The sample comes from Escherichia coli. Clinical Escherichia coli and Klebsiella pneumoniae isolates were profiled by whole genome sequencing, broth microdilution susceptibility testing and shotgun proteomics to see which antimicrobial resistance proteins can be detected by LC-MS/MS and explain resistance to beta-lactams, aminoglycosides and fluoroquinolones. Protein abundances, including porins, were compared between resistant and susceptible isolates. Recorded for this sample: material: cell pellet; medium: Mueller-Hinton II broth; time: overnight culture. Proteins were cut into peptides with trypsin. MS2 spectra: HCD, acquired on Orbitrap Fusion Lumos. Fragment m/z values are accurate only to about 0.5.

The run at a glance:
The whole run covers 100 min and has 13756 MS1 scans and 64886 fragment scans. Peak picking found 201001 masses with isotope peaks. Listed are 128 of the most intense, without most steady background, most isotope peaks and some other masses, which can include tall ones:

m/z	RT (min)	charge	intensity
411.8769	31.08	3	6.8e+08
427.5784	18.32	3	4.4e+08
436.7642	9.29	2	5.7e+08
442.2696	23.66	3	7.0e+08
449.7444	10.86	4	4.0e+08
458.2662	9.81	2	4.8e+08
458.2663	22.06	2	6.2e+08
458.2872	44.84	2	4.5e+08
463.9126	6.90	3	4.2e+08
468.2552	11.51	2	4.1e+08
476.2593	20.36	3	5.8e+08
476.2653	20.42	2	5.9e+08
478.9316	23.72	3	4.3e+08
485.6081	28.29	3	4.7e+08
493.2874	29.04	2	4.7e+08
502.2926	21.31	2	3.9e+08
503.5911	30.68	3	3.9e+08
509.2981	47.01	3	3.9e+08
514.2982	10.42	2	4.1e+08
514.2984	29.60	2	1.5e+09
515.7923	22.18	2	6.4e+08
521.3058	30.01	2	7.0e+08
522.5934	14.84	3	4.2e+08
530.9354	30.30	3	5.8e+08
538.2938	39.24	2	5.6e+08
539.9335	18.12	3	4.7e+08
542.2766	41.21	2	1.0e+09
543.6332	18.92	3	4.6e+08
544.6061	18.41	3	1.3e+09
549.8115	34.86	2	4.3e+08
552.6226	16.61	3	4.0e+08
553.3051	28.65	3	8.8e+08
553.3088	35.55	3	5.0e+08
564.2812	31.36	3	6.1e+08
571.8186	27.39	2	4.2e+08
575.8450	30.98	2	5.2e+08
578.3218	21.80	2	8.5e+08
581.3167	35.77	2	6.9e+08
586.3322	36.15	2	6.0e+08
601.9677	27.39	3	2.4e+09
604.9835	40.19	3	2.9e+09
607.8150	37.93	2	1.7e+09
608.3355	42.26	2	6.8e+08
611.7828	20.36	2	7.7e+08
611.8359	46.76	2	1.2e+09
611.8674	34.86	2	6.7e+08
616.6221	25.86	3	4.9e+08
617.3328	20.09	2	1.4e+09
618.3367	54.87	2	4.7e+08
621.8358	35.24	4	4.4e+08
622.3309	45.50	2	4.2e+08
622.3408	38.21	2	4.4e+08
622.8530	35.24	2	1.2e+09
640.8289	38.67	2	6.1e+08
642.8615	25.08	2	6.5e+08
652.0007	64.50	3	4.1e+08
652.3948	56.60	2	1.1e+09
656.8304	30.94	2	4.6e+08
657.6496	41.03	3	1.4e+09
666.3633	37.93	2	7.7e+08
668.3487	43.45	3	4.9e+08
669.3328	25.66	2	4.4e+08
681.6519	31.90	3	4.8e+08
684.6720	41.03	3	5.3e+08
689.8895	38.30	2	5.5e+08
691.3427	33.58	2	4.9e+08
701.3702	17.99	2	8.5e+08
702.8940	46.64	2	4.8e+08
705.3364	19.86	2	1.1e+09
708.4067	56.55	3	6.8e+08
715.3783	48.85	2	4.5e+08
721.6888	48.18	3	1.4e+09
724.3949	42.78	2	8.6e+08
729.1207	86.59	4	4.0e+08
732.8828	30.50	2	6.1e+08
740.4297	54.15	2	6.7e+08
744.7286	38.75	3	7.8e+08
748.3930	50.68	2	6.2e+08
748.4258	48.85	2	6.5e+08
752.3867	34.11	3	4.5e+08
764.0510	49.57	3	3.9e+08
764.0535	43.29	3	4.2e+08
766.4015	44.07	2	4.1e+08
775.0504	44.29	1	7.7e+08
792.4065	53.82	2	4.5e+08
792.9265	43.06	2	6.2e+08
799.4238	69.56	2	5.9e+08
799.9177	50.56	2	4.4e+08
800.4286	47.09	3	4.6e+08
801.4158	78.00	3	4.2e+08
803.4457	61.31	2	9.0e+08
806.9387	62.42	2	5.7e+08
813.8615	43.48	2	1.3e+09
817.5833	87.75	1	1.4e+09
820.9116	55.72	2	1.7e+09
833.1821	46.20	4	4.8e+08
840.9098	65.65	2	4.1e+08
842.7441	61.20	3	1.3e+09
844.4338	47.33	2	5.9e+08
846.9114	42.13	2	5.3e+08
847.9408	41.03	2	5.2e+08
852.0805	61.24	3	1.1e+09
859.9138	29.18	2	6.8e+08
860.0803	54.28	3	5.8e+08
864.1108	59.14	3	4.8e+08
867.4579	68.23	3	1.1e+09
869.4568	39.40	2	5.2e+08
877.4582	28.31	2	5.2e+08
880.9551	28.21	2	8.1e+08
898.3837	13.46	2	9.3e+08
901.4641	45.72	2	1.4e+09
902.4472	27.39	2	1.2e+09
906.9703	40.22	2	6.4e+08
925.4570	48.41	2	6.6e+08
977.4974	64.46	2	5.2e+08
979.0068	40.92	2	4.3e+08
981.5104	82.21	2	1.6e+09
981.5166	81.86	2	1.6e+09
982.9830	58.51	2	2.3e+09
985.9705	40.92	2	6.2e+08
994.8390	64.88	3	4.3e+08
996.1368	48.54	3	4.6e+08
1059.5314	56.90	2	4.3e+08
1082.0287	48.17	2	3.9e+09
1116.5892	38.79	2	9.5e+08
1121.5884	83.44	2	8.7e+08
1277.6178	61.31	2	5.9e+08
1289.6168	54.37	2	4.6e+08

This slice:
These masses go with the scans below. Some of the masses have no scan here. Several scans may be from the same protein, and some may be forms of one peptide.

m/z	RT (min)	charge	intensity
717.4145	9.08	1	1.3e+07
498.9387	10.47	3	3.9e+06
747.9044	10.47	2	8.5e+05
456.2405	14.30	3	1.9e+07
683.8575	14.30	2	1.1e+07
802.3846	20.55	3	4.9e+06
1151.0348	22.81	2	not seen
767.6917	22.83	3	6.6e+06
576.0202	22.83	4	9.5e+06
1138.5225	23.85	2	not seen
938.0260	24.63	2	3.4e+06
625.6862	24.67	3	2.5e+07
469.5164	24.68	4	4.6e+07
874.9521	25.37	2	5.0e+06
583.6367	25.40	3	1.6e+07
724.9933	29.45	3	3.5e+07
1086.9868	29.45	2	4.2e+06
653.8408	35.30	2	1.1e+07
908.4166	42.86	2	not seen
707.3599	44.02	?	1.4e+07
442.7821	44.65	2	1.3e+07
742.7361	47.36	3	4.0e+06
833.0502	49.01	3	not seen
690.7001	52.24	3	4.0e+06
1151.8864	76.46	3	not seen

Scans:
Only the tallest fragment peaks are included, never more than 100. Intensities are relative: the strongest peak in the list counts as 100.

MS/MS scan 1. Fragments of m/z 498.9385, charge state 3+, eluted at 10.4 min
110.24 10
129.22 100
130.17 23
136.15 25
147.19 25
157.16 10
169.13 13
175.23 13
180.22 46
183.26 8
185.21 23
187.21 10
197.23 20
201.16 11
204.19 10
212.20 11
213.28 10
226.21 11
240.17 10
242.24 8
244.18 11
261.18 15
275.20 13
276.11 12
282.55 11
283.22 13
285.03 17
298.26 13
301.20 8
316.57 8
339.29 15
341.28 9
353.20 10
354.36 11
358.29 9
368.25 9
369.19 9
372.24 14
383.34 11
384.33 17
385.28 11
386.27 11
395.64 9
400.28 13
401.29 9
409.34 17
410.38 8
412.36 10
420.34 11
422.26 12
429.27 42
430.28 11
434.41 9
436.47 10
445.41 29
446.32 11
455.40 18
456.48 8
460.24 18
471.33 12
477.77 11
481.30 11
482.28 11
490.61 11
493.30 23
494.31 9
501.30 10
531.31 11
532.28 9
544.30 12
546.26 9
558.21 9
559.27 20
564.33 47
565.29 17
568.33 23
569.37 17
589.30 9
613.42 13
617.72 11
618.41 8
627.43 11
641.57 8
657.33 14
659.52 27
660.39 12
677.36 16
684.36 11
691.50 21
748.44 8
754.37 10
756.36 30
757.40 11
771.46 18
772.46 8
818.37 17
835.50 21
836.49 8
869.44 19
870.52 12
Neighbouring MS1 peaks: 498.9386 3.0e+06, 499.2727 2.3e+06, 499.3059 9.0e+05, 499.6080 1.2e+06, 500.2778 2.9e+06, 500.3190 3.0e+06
First choice: LM(+15.99)GDKVSAIAAM(+15.99)KK, 99%
Protein: Biotin carboxylase (accC, Q8X9B6)
Assigned peaks: y1-H2O at 129.22 | y1 at 147.19 | b2 at 261.18 | y2 at 275.20 | y3 at 422.26 | y5 at 564.33 | y5 13C at 565.29 | y6 at 677.36 | y13++ at 691.50 | y7 at 748.44 | b8 at 818.37 | y8 at 835.50 | y8 13C at 836.49

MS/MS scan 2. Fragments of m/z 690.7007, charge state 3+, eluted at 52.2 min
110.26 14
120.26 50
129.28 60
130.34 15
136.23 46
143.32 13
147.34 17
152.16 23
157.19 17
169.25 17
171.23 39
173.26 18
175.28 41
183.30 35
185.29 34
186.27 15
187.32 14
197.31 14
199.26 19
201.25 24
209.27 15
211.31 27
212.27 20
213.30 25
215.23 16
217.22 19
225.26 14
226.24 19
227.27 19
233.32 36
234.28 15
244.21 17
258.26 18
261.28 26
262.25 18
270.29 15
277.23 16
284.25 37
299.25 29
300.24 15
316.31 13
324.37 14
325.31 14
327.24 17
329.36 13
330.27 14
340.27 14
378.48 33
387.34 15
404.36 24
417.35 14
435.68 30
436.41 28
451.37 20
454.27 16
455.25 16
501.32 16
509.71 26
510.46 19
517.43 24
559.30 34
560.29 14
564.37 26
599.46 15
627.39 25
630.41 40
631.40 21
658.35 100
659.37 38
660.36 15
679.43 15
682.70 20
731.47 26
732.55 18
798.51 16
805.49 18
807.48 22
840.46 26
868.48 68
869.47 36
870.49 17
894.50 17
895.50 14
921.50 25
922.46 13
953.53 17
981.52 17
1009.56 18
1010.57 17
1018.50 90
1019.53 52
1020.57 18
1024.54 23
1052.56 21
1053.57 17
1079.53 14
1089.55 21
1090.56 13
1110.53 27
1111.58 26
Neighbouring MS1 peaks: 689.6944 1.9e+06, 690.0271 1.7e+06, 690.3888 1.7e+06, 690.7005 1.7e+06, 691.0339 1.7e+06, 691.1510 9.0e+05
First choice: RDDTAVPLLAPNQDIYLR, 99%
Protein: Protein HemX (hemX, P09127)
Assigned peaks: a1 at 129.28 | immonium Y at 136.23 | y1-H2O at 157.19 | y1 at 175.28 | a2 at 244.21 | b7++ at 378.48 | y3 at 451.37 | b5 at 559.30 | b5 13C at 560.29 | y4 at 564.37 | b6 at 658.35 | b6 13C at 659.37 | y5 at 679.43 | y6 at 807.48 | a8 at 840.46 | b8 at 868.48 | b8 13C at 869.47 | y7 at 921.50 | y7 13C at 922.46 | b9 at 981.52 | y8 at 1018.50 | y8 13C at 1019.53 | b10 at 1052.56 | b10 13C at 1053.57 | y9 at 1089.55 | y9 13C at 1090.56

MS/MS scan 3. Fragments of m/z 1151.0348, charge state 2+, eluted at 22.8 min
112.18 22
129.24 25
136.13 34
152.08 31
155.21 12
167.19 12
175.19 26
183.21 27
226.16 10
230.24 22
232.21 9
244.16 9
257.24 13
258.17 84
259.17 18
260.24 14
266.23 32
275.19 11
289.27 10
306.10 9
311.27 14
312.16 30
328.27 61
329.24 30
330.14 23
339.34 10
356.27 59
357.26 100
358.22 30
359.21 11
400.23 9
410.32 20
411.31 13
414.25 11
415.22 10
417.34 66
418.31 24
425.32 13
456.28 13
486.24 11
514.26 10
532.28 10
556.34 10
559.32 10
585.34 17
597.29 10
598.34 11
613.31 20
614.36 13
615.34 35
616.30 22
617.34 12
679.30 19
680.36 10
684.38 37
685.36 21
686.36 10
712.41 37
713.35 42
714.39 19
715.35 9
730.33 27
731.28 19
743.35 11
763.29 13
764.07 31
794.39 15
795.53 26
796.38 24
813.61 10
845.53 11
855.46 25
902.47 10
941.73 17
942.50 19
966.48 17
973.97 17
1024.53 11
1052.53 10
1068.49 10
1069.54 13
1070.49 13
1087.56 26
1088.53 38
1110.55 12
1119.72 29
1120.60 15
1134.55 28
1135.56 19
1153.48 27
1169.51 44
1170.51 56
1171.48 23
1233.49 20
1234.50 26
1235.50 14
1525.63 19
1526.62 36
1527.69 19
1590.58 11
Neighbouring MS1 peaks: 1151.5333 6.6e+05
First choice: KAGVPC(+57.02)VPGSDGPLGDDM(+15.99)DKNR, 90%
Protein: Biotin carboxylase (accC, Q8X9B6)
Assigned peaks: y1 at 175.19 | b2-NH3 at 183.21 | b3 at 257.24 | y2 at 289.27 | a4 at 328.27 | b4-NH3 at 339.34 | b4 at 356.27 | y3-NH3 at 400.23 | y3 at 417.34 | y3 13C at 418.31 | a5 at 425.32 | y4-H2O at 514.26 | y4 at 532.28 | a6 at 585.34 | b6 at 613.31 | y5 at 679.30 | y5 13C at 680.36 | a7 at 684.38 | b7 at 712.41 | y6 at 794.39 | y15++ at 795.53 | y8 at 966.48 | b11 at 1068.49 | y11 at 1233.49

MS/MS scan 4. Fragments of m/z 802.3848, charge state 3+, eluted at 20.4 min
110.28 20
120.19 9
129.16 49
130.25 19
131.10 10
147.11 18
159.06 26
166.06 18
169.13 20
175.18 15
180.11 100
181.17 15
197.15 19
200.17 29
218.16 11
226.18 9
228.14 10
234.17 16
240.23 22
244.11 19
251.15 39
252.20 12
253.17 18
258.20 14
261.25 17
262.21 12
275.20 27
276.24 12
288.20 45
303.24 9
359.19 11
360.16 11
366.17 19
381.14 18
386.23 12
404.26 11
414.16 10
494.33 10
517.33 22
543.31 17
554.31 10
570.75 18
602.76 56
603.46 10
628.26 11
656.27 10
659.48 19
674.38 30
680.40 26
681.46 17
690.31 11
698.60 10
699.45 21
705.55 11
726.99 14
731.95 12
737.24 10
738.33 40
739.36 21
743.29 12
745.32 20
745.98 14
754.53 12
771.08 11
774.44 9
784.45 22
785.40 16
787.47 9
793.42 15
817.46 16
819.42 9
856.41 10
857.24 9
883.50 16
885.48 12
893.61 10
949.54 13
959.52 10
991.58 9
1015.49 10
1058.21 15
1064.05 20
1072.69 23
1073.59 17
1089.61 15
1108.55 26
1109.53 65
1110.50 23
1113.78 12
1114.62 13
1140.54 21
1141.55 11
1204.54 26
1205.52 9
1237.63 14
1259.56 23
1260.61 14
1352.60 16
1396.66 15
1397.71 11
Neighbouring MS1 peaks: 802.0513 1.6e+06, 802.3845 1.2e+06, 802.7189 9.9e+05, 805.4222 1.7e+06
First choice: IM(+15.99)NDENFQHGGTNIHYLEKK isolated at M+1, 65%; IM(+15.99)N(+0.98)DENFQHGGTNIHYLEKK, 25%; IM(+15.99)NDENFQHGGTN(+0.98)IHYLEKK, 5%
Either deamidation, or the instrument picked a heavier isotope.
Protein: Biotin carboxylase (accC, Q8X9B6)
Assigned peaks, taking the likeliest candidate: immonium F at 120.19 | y1-H2O at 129.16 | y1 at 147.11 | y2-NH3 at 258.20 | y2 at 275.20 | y3-H2O at 386.23 | y3 at 404.26 | y4 at 517.33 | y5 at 680.40 | y6 at 817.46 | y15++ at 893.61 | y17++ at 1015.49 | y18++ at 1072.69 | b11 at 1259.56 | b11 13C at 1260.61 | y12 at 1396.66 | y12 13C at 1397.71

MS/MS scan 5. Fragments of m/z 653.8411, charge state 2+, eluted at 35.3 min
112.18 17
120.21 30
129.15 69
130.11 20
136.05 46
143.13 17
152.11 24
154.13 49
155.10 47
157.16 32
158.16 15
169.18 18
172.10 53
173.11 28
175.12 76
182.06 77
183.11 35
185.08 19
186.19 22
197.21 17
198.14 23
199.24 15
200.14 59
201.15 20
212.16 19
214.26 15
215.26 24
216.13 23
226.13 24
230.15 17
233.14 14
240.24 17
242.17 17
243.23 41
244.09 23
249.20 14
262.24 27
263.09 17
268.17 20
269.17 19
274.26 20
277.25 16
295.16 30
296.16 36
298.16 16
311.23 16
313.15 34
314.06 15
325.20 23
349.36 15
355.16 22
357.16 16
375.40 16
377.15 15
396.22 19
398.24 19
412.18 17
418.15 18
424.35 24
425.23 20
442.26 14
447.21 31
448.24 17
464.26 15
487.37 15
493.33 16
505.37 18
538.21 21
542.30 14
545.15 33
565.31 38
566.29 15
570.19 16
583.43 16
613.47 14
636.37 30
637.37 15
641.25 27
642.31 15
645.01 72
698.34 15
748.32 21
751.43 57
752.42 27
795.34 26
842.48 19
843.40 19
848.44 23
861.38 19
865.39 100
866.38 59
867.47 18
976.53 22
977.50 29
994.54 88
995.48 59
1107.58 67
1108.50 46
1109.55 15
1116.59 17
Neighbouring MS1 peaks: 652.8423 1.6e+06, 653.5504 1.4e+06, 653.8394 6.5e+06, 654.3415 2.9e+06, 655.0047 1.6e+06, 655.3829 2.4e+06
First choice: QALENVSTW(+3.99)VR, 90%
Protein: Protein HemX (hemX, P09127)
Assigned peaks: y1-H2O at 157.16 | a2 at 172.10 | y1 at 175.12 | b2-H2O at 182.06 | b2 at 200.14 | y2 at 274.26 | b3-H2O at 295.16 | b3-NH3 at 296.16 | b3 at 313.15 | b4 at 442.26 | y3 at 464.26 | y4 at 565.31 | y4 13C at 566.29 | p-H2O++ at 645.01 | y6 at 751.43 | y6 13C at 752.42 | y7-NH3 at 848.44 | y7 at 865.39 | y7 13C at 866.38 | y8-H2O at 976.53 | y8-NH3 at 977.50 | y8 at 994.54 | y8 13C at 995.48 | y9 at 1107.58 | y9 13C at 1108.50

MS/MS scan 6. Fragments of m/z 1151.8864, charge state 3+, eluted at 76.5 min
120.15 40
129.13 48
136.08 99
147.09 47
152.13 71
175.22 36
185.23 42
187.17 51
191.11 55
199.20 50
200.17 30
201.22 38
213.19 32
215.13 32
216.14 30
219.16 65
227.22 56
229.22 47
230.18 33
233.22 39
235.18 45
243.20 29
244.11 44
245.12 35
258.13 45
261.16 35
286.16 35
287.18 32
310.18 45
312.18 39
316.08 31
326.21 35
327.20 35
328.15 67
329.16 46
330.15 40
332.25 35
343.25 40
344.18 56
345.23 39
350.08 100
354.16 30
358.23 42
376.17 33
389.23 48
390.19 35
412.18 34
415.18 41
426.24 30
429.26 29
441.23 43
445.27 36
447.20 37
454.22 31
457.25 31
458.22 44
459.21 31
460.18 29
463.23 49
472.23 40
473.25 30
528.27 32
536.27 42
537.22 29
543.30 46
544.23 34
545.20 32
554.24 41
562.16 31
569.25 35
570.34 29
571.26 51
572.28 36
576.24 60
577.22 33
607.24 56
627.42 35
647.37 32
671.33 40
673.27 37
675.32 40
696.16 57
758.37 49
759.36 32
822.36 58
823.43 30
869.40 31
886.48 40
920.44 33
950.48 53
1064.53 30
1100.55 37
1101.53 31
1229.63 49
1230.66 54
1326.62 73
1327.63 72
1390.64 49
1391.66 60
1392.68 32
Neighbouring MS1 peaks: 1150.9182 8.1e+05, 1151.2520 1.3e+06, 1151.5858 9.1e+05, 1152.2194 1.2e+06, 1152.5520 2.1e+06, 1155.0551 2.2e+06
First choice: AFLDEVDQLSQQNISM(+15.99)DLPETLQSQAM(+15.99)LEK, 90%
Protein: Protein HemX (hemX, P09127)
Assigned peaks: immonium F at 120.15 | y1 at 147.09 | a2 at 191.11 | b2 at 219.16 | b3 at 332.25 | y3 at 389.23 | b4-H2O at 429.26 | b4 at 447.20 | y4 at 536.27 | b5 at 576.24 | y5 at 607.24 | b6 at 675.32 | y7 at 822.36 | y7 13C at 823.43 | y8 at 950.48 | y12 at 1390.64

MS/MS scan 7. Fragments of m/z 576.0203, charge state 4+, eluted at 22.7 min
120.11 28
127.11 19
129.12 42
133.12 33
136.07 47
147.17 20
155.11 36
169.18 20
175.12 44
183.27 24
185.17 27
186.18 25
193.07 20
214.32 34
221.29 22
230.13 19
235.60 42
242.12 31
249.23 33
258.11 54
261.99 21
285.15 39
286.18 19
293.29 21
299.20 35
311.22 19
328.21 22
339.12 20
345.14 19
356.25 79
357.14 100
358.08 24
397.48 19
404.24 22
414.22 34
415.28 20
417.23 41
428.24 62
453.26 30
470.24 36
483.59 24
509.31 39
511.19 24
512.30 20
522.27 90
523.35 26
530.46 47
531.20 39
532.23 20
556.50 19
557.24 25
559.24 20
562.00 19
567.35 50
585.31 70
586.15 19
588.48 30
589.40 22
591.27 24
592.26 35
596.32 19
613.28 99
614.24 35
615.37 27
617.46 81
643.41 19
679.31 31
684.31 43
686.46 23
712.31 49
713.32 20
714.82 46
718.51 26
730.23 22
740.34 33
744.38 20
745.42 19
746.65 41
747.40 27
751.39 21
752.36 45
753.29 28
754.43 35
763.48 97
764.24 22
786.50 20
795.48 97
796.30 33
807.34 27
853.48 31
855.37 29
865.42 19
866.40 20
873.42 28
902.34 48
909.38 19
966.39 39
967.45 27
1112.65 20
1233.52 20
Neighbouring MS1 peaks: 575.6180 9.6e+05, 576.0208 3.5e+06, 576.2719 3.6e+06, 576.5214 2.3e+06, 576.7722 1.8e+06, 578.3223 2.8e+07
The same neutral mass as scan 3, at another charge and at about the same time. Shared peaks include scan 3's b7, y1, y3, y4, y5, y8, y11 and y15++.
First choice: KAGVPC(+57.02)VPGSDGPLGDDM(+15.99)DKNR, 99%
Protein: Biotin carboxylase (accC, Q8X9B6)
Assigned peaks: b3++ at 129.12 | y1 at 175.12 | a4 at 328.21 | b4 at 356.25 | y3 at 417.23 | b5 at 453.26 | y4 at 532.23 | b6-NH3 at 596.32 | b6 at 613.28 | b6 13C at 614.24 | y11++ at 617.46 | y5 at 679.31 | b7 at 712.31 | b7 13C at 713.32 | y13++ at 718.51 | y14++ at 746.65 | b16++ at 754.43 | y15-H2O++ at 786.50 | y15++ at 795.48 | b9 at 866.40 | y7 at 909.38 | y8 at 966.39 | y8 13C at 967.45 | y11 at 1233.52

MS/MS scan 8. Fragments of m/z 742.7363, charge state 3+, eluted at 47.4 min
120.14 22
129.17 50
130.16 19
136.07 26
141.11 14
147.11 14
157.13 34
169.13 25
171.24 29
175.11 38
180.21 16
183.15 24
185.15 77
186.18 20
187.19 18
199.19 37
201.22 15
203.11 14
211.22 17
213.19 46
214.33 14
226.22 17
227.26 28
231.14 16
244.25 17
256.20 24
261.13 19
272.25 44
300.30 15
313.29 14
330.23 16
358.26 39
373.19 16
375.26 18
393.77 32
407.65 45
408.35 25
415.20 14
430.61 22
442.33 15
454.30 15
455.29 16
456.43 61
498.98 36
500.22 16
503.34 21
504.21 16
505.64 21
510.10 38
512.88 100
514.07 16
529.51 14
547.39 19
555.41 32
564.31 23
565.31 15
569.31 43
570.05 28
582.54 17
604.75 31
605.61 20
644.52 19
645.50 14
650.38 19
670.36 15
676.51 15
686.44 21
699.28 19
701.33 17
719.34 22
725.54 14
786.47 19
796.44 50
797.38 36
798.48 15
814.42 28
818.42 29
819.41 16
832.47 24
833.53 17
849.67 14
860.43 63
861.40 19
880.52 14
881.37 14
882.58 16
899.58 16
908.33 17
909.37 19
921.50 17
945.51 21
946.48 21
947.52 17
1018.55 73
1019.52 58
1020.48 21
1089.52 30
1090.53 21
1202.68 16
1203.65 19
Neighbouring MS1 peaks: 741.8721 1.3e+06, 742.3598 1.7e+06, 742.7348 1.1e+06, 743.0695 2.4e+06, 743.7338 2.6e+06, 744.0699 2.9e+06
Relative to scan 2, the neutral mass is about 156.11 Da heavier. The peaks in common include scan 2's y1, y4, y7, y8 and y9. Moved by the same mass, divided by the ion's charge: that scan's b6 to 814.42 (b7 here), b7++ to 456.43 (b8++ here).
First choice: RRDDTAVPLLAPNQDIYLR, 99%
Protein: Protein HemX (hemX, P09127)
Assigned peaks: a1 at 129.17 | immonium Y at 136.07 | y1-H2O or b2++ at 157.13 | y1 at 175.11 | b4++ at 272.25 | b2 at 313.29 | b6++ at 358.26 | b7++ at 407.65 | b8++ at 456.43 | b9++ at 512.88 | y4 at 564.31 | b10++ at 569.31 | b11++ at 604.75 | b7-H2O at 796.44 | b7 at 814.42 | y7 at 921.50 | y8 at 1018.55 | y8 13C at 1019.52 | y9 at 1089.52 | y9 13C at 1090.53 | y10 at 1202.68

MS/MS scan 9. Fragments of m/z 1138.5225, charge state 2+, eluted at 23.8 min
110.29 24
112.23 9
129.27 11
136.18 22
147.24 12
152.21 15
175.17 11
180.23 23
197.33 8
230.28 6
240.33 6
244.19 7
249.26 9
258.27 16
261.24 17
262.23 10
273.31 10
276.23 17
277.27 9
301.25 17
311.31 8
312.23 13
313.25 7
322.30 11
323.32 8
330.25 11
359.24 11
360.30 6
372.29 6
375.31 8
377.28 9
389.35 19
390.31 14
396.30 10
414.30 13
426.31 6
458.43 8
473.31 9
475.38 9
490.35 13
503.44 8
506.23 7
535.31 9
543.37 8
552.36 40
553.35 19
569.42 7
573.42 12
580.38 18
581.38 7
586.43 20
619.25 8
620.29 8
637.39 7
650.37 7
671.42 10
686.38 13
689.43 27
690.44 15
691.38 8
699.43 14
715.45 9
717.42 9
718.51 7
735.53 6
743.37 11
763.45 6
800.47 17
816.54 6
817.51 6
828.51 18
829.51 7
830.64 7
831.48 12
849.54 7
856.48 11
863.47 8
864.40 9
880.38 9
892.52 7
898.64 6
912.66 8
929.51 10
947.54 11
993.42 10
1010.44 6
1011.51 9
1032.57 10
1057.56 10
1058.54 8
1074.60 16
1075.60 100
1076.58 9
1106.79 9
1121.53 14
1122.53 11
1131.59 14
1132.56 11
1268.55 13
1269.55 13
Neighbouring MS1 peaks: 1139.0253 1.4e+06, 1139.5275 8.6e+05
First choice: IM(+15.99)NDENFQHGGTNIHYLEK, 99%
Protein: Biotin carboxylase (accC, Q8X9B6)
Assigned peaks: immonium Y at 136.18 | y1 at 147.24 | b2-NH3 at 244.19 | b2 at 261.24 | y2 at 276.23 | y3-NH3 at 372.29 | b3 at 375.31 | y3 at 389.35 | b4-NH3 at 473.31 | b4 at 490.35 | y4-NH3 at 535.31 | y4 at 552.36 | y4 13C at 553.35 | b5 at 619.25 | y5-H2O at 671.42 | y5 at 689.43 | y5 13C at 690.44 | y13-H2O++ at 763.45 | b7-NH3 at 863.47 | b7 at 880.38 | y7-H2O at 898.64 | y9-NH3 at 1057.56 | y9-NH3 13C at 1058.54 | y9 at 1074.60 | y10 at 1131.59 | y10 13C at 1132.56 | y11 at 1268.55 | y11 13C at 1269.55

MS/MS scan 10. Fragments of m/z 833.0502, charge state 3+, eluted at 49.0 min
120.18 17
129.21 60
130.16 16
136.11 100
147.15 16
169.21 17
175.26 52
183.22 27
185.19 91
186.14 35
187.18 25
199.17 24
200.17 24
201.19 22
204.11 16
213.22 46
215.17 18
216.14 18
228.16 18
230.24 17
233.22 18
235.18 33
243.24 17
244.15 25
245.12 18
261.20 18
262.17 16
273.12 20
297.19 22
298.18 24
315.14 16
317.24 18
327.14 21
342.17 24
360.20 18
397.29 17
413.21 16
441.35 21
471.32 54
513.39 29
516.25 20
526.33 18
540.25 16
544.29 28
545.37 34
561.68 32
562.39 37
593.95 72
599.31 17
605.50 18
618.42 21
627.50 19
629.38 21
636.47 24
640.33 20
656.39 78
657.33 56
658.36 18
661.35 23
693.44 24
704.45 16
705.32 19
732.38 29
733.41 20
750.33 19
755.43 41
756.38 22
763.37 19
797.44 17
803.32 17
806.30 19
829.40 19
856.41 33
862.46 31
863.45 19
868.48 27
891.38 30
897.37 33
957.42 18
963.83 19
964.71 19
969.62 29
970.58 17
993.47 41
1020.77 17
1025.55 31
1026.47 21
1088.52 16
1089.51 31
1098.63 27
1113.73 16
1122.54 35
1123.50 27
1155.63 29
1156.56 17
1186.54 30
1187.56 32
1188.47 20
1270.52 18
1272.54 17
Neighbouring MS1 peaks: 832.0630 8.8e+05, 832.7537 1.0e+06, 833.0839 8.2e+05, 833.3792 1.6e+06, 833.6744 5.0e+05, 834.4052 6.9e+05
First choice: W(+3.99)ESHIYAGYTVPPYYDSM(+15.99)IGK, 75%; something unlisted, 25%
Protein: Biotin carboxylase (accC, Q8X9B6), if the peptide is right
Assigned peaks: y1-H2O at 129.21 | immonium Y at 136.11 | y1 at 147.15 | y2 at 204.11 | y3 at 317.24 | b4 at 544.29 | y9++ at 545.37 | y10++ at 593.95 | b11++ at 656.39 | y7 at 829.40 | b7 at 891.38 | y9 at 1089.51 | y10 at 1186.54

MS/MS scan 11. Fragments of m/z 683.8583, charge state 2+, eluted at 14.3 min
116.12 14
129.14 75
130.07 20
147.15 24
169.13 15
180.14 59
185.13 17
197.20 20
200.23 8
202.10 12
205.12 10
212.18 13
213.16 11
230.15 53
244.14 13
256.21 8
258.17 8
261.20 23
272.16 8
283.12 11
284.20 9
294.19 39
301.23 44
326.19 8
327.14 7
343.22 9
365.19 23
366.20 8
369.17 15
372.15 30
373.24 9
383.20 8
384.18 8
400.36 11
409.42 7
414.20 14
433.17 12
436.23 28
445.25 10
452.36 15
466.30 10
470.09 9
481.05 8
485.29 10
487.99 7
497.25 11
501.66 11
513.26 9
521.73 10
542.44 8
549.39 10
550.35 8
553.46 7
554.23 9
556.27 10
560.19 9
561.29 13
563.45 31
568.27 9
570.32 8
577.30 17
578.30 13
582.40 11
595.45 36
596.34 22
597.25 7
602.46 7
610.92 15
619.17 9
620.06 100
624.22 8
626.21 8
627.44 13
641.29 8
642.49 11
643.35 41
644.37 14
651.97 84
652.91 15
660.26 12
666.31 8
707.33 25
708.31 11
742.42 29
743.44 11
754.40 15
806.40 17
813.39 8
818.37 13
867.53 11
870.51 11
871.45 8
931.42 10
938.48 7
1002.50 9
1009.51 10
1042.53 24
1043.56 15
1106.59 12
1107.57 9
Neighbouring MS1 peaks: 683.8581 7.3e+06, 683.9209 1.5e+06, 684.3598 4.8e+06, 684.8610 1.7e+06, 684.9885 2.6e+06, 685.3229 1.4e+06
Compared with scan 1, this peptide measures about 128.09 Da lighter. The peaks in common include that scan's b2, b8 and y1. Shifted by that mass, divided by the ion's charge: scan 1's y3 to 294.19 (y2 here), y5 to 436.23 (y4 here), y6 to 549.39 (y5 here), y8 to 707.33 (y7 here), y13++ to 627.44 (y12++ here).
First choice: LM(+15.99)GDKVSAIAAM(+15.99)K, 99%
Protein: Biotin carboxylase (accC, Q8X9B6)
Assigned peaks: y1-H2O at 129.14 | y1 at 147.15 | b2 at 261.20 | y2 at 294.19 | y3 at 365.19 | y3 13C at 366.20 | b4 at 433.17 | y4 at 436.23 | y5 at 549.39 | b5 at 561.29 | y12++ at 627.44 | b6-NH3 at 643.35 | b6-NH3 13C at 644.37 | b6 at 660.26 | y7 at 707.33 | y7 13C at 708.31 | y8 at 806.40 | b8 at 818.37 | b9 at 931.42 | b10 at 1002.50 | y11 at 1106.59 | y11 13C at 1107.57

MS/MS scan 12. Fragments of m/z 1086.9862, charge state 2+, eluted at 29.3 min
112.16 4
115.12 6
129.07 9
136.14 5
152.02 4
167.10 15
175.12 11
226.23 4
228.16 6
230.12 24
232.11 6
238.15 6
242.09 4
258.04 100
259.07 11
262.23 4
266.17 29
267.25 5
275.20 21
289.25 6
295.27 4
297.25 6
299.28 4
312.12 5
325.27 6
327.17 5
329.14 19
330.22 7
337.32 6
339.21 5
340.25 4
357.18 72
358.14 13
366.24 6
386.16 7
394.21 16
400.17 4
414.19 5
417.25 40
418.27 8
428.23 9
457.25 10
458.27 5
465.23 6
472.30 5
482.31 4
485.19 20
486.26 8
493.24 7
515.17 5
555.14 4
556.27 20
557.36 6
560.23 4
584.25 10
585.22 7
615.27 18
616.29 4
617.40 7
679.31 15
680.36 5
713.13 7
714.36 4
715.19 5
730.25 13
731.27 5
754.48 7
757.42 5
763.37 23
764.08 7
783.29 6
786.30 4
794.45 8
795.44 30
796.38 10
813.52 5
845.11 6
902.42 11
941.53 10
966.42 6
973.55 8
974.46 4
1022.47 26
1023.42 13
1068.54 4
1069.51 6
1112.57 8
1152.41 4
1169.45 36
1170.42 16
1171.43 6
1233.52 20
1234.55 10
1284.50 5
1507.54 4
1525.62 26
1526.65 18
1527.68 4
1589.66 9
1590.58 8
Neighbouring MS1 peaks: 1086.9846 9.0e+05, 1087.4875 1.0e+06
Against scan 7, this peptide measures about 128.09 Da lighter. Recurring here: that scan's y1, y3, y5, y8, y11, y11++ and y15++. Moved by the same mass: scan 7's b4 to 228.16 (b3 here), b5 to 325.27 (b4 here), b6 to 485.19 (b5 here), b7 to 584.25 (b6 here).
First choice: AGVPC(+57.02)VPGSDGPLGDDM(+15.99)DKNR, 99%
Protein: Biotin carboxylase (accC, Q8X9B6)
Assigned peaks: b2 at 129.07 | y1 at 175.12 | b3 at 228.16 | y2 at 289.25 | a4 at 297.25 | b4 at 325.27 | y3-NH3 at 400.17 | y3 at 417.25 | y3 13C at 418.27 | a5 at 457.25 | b5 at 485.19 | b5 13C at 486.26 | y4-NH3 at 515.17 | a6 at 556.27 | b6 at 584.25 | y11++ at 617.40 | y5 at 679.31 | y5 13C at 680.36 | y6 at 794.45 | y15++ at 795.44 | y8 at 966.42 | y18++ at 973.55 | y11 at 1233.52 | y11 13C at 1234.55 | y15 at 1589.66 | y15 13C at 1590.58

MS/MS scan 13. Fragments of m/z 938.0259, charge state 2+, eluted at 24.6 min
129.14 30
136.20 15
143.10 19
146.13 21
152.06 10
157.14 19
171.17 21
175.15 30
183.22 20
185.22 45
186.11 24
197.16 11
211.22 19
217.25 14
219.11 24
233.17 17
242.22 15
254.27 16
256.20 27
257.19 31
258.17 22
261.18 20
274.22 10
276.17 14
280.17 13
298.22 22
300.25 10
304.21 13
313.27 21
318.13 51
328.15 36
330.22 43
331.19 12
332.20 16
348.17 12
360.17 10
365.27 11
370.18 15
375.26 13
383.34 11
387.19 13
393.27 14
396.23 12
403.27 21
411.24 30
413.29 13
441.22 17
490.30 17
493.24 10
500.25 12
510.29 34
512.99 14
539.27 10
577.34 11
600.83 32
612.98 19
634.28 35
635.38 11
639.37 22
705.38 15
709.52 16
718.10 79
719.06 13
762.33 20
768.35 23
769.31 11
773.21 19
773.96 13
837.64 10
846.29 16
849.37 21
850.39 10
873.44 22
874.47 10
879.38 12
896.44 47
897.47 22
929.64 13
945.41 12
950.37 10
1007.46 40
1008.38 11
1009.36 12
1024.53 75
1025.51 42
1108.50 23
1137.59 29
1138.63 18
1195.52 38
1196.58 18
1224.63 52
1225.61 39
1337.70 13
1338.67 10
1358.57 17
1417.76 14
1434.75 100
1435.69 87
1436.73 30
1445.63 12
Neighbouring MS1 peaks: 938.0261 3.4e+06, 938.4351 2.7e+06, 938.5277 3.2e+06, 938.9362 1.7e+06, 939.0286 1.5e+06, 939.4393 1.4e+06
First choice: IAAGQPLSIKQEEVHVR, 99%
Protein: Biotin carboxylase (accC, Q8X9B6)
Assigned peaks: a2 or y1-H2O at 157.14 | y1 at 175.15 | b2 at 185.22 | b3 or y2-H2O at 256.20 | y2-NH3 at 257.19 | y2 at 274.22 | b4 at 313.27 | y3-H2O at 393.27 | y3 at 411.24 | a5 at 413.29 | b5 at 441.22 | y4-NH3 at 493.24 | y4 at 510.29 | y8++ at 512.99 | y10++ at 612.98 | b7-NH3 at 634.28 | b7-NH3 13C at 635.38 | y5 at 639.37 | y12++ at 718.10 | y6 at 768.35 | y6 13C at 769.31 | y7-NH3 at 879.38 | y7 at 896.44 | y7 13C at 897.47 | y8-NH3 at 1007.46 | y8-NH3 13C at 1008.38 | y8 at 1024.53 | y8 13C at 1025.51 | y9 at 1137.59 | y9 13C at 1138.63 | y10 at 1224.63 | y10 13C at 1225.61 | y11 at 1337.70 | y11 13C at 1338.67 | y12-NH3 at 1417.76 | y12 at 1434.75 | y12 13C at 1435.69

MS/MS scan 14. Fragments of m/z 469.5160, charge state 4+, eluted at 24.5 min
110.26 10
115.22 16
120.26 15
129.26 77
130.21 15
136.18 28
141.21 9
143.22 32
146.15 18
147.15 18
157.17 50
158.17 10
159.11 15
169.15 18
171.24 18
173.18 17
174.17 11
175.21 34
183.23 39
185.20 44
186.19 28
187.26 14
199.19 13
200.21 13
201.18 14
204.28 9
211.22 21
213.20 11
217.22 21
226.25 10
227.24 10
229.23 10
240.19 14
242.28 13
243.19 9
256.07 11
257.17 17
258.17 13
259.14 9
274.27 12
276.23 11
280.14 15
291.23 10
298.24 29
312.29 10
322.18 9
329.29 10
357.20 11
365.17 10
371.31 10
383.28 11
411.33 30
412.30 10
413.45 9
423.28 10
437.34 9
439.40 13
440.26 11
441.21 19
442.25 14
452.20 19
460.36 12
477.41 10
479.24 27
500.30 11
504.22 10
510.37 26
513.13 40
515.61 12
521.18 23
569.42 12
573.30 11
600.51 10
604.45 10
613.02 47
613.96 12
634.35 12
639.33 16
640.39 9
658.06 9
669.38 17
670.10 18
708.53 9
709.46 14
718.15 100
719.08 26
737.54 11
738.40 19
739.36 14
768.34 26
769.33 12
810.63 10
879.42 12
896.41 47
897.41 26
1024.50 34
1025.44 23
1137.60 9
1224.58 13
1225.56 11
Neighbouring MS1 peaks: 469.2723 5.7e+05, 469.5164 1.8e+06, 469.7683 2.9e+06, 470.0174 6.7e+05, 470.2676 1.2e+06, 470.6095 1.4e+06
Same neutral mass as scan 13, at another charge and at about the same time. The peaks in common include scan 13's y6, y7, y8, y8++, y9, y10, y10++ and y12++.
First choice: IAAGQPLSIKQEEVHVR, 99%
Protein: Biotin carboxylase (accC, Q8X9B6)
Assigned peaks: immonium H at 110.26 | a2 or y1-H2O at 157.17 | y1 at 175.21 | b2 at 185.20 | y2 at 274.27 | y3 at 411.33 | y3 13C at 412.30 | b5-H2O at 423.28 | b5 at 441.21 | y4 at 510.37 | y8++ at 513.13 | y9++ at 569.42 | y10++ at 613.02 | b7-NH3 at 634.35 | y5 at 639.33 | y11++ at 669.38 | y12++ at 718.15 | b8 at 738.40 | y6 at 768.34 | y6 13C at 769.33 | y14++ at 810.63 | y7 at 896.41 | y7 13C at 897.41 | y8 at 1024.50 | y8 13C at 1025.44 | y9 at 1137.60 | y10 at 1224.58 | y10 13C at 1225.56

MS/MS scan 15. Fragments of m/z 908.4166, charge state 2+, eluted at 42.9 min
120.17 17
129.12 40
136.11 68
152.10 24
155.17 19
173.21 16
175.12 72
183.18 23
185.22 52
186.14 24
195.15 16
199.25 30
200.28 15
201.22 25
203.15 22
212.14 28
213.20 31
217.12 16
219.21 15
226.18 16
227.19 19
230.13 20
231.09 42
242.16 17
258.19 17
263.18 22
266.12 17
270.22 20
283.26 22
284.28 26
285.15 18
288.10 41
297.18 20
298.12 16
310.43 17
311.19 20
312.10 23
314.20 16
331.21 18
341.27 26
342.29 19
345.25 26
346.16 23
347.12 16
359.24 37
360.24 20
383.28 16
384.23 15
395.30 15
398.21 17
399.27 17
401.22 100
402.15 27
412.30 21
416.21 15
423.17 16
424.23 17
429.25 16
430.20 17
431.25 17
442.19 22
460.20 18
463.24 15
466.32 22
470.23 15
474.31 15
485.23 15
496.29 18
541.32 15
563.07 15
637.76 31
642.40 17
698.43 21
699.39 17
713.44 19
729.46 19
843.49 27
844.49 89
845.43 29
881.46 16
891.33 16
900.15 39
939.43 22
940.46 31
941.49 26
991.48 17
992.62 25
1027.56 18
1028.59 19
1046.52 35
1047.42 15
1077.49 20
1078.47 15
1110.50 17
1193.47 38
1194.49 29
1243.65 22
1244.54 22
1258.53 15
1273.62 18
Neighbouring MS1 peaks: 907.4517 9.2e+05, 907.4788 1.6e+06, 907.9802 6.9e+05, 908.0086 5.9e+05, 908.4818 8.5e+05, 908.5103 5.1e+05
First choice: TEGATVFGYQVM(+15.99)DPER, 90%
Protein: Glucose-1-phosphate thymidylyltransferase 2 (rffH, P61887)
Assigned peaks: immonium F at 120.17 | immonium Y at 136.11 | y1 at 175.12 | a2 at 203.15 | b2 at 231.09 | b3 at 288.10 | a4 at 331.21 | b4 at 359.24 | y3 at 401.22 | y3 13C at 402.15 | b5-H2O at 442.19 | b5 at 460.20 | b6-H2O at 541.32 | y12++ at 729.46 | y9 at 1110.50

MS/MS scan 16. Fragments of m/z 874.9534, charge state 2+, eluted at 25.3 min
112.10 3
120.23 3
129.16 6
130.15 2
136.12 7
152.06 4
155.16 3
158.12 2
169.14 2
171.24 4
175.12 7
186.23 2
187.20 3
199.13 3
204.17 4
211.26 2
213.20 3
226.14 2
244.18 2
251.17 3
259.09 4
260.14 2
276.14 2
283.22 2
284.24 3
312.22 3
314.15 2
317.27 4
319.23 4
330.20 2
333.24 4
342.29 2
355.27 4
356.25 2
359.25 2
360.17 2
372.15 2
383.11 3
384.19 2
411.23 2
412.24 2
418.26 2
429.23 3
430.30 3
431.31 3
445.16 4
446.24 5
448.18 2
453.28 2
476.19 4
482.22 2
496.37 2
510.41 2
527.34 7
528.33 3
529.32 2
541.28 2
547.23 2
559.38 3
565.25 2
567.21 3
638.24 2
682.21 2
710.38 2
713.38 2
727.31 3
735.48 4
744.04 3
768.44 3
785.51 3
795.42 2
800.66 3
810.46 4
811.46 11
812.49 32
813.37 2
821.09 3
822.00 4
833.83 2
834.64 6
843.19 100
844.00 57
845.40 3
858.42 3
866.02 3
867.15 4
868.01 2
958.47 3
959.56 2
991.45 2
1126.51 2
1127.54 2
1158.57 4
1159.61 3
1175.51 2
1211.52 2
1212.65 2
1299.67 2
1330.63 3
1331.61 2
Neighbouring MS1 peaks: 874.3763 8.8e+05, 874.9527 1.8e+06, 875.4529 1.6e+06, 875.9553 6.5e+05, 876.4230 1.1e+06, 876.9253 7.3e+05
First choice: VVRGDAELAQSISM(+15.99)TR, 90%
Protein: Biotin carboxylase (accC, Q8X9B6)
Assigned peaks: a2 at 171.24 | y1 at 175.12 | b2 at 199.13 | y2 at 276.14 | b3 at 355.27 | b5 at 527.34 | b5 13C at 528.33 | b7 at 727.31 | a8 at 812.49 | b11 at 1126.51

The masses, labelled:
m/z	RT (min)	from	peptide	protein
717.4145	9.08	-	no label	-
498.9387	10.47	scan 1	LM(+15.99)GDKVSAIAAM(+15.99)KK	accC
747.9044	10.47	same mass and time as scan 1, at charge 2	LM(+15.99)GDKVSAIAAM(+15.99)KK	accC
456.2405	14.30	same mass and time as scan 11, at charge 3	LM(+15.99)GDKVSAIAAM(+15.99)K	accC
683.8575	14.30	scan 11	LM(+15.99)GDKVSAIAAM(+15.99)K	accC
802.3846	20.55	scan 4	IM(+15.99)NDENFQHGGTNIHYLEKK isolated at M+1 (uncertain)	accC
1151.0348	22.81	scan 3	KAGVPC(+57.02)VPGSDGPLGDDM(+15.99)DKNR	accC
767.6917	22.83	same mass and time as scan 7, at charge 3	KAGVPC(+57.02)VPGSDGPLGDDM(+15.99)DKNR	accC
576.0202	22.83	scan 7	KAGVPC(+57.02)VPGSDGPLGDDM(+15.99)DKNR	accC
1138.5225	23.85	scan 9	IM(+15.99)NDENFQHGGTNIHYLEK	accC
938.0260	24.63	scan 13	IAAGQPLSIKQEEVHVR	accC
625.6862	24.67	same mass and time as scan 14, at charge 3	IAAGQPLSIKQEEVHVR	accC
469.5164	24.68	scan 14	IAAGQPLSIKQEEVHVR	accC
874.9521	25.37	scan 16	VVRGDAELAQSISM(+15.99)TR	accC
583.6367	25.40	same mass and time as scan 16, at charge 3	VVRGDAELAQSISM(+15.99)TR	accC
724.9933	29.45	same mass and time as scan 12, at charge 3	AGVPC(+57.02)VPGSDGPLGDDM(+15.99)DKNR	accC
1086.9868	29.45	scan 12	AGVPC(+57.02)VPGSDGPLGDDM(+15.99)DKNR	accC
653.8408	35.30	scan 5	QALENVSTW(+3.99)VR	hemX
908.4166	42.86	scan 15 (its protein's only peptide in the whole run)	TEGATVFGYQVM(+15.99)DPER	rffH (rests on one peptide)
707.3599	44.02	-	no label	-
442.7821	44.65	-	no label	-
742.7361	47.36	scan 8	RRDDTAVPLLAPNQDIYLR	hemX
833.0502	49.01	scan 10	W(+3.99)ESHIYAGYTVPPYYDSM(+15.99)IGK (uncertain)	accC, if the peptide is right
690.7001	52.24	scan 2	RDDTAVPLLAPNQDIYLR	hemX
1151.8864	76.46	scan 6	AFLDEVDQLSQQNISM(+15.99)DLPETLQSQAM(+15.99)LEK	hemX

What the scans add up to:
- Scans 1, 3, 4, 7, 9, 11, 12, 13, 14 and 16: 8 peptides of Biotin carboxylase (accC, Q8X9B6). These scans cover residues 112-146, 171-186, 315-331 and 424-443 of its 449 residues. Scan 10 may belong here too.
- Scans 2, 5, 6 and 8: 4 peptides of Protein HemX (hemX, P09127). These scans cover residues 262-280, 304-314 and 326-355 of its 393 residues.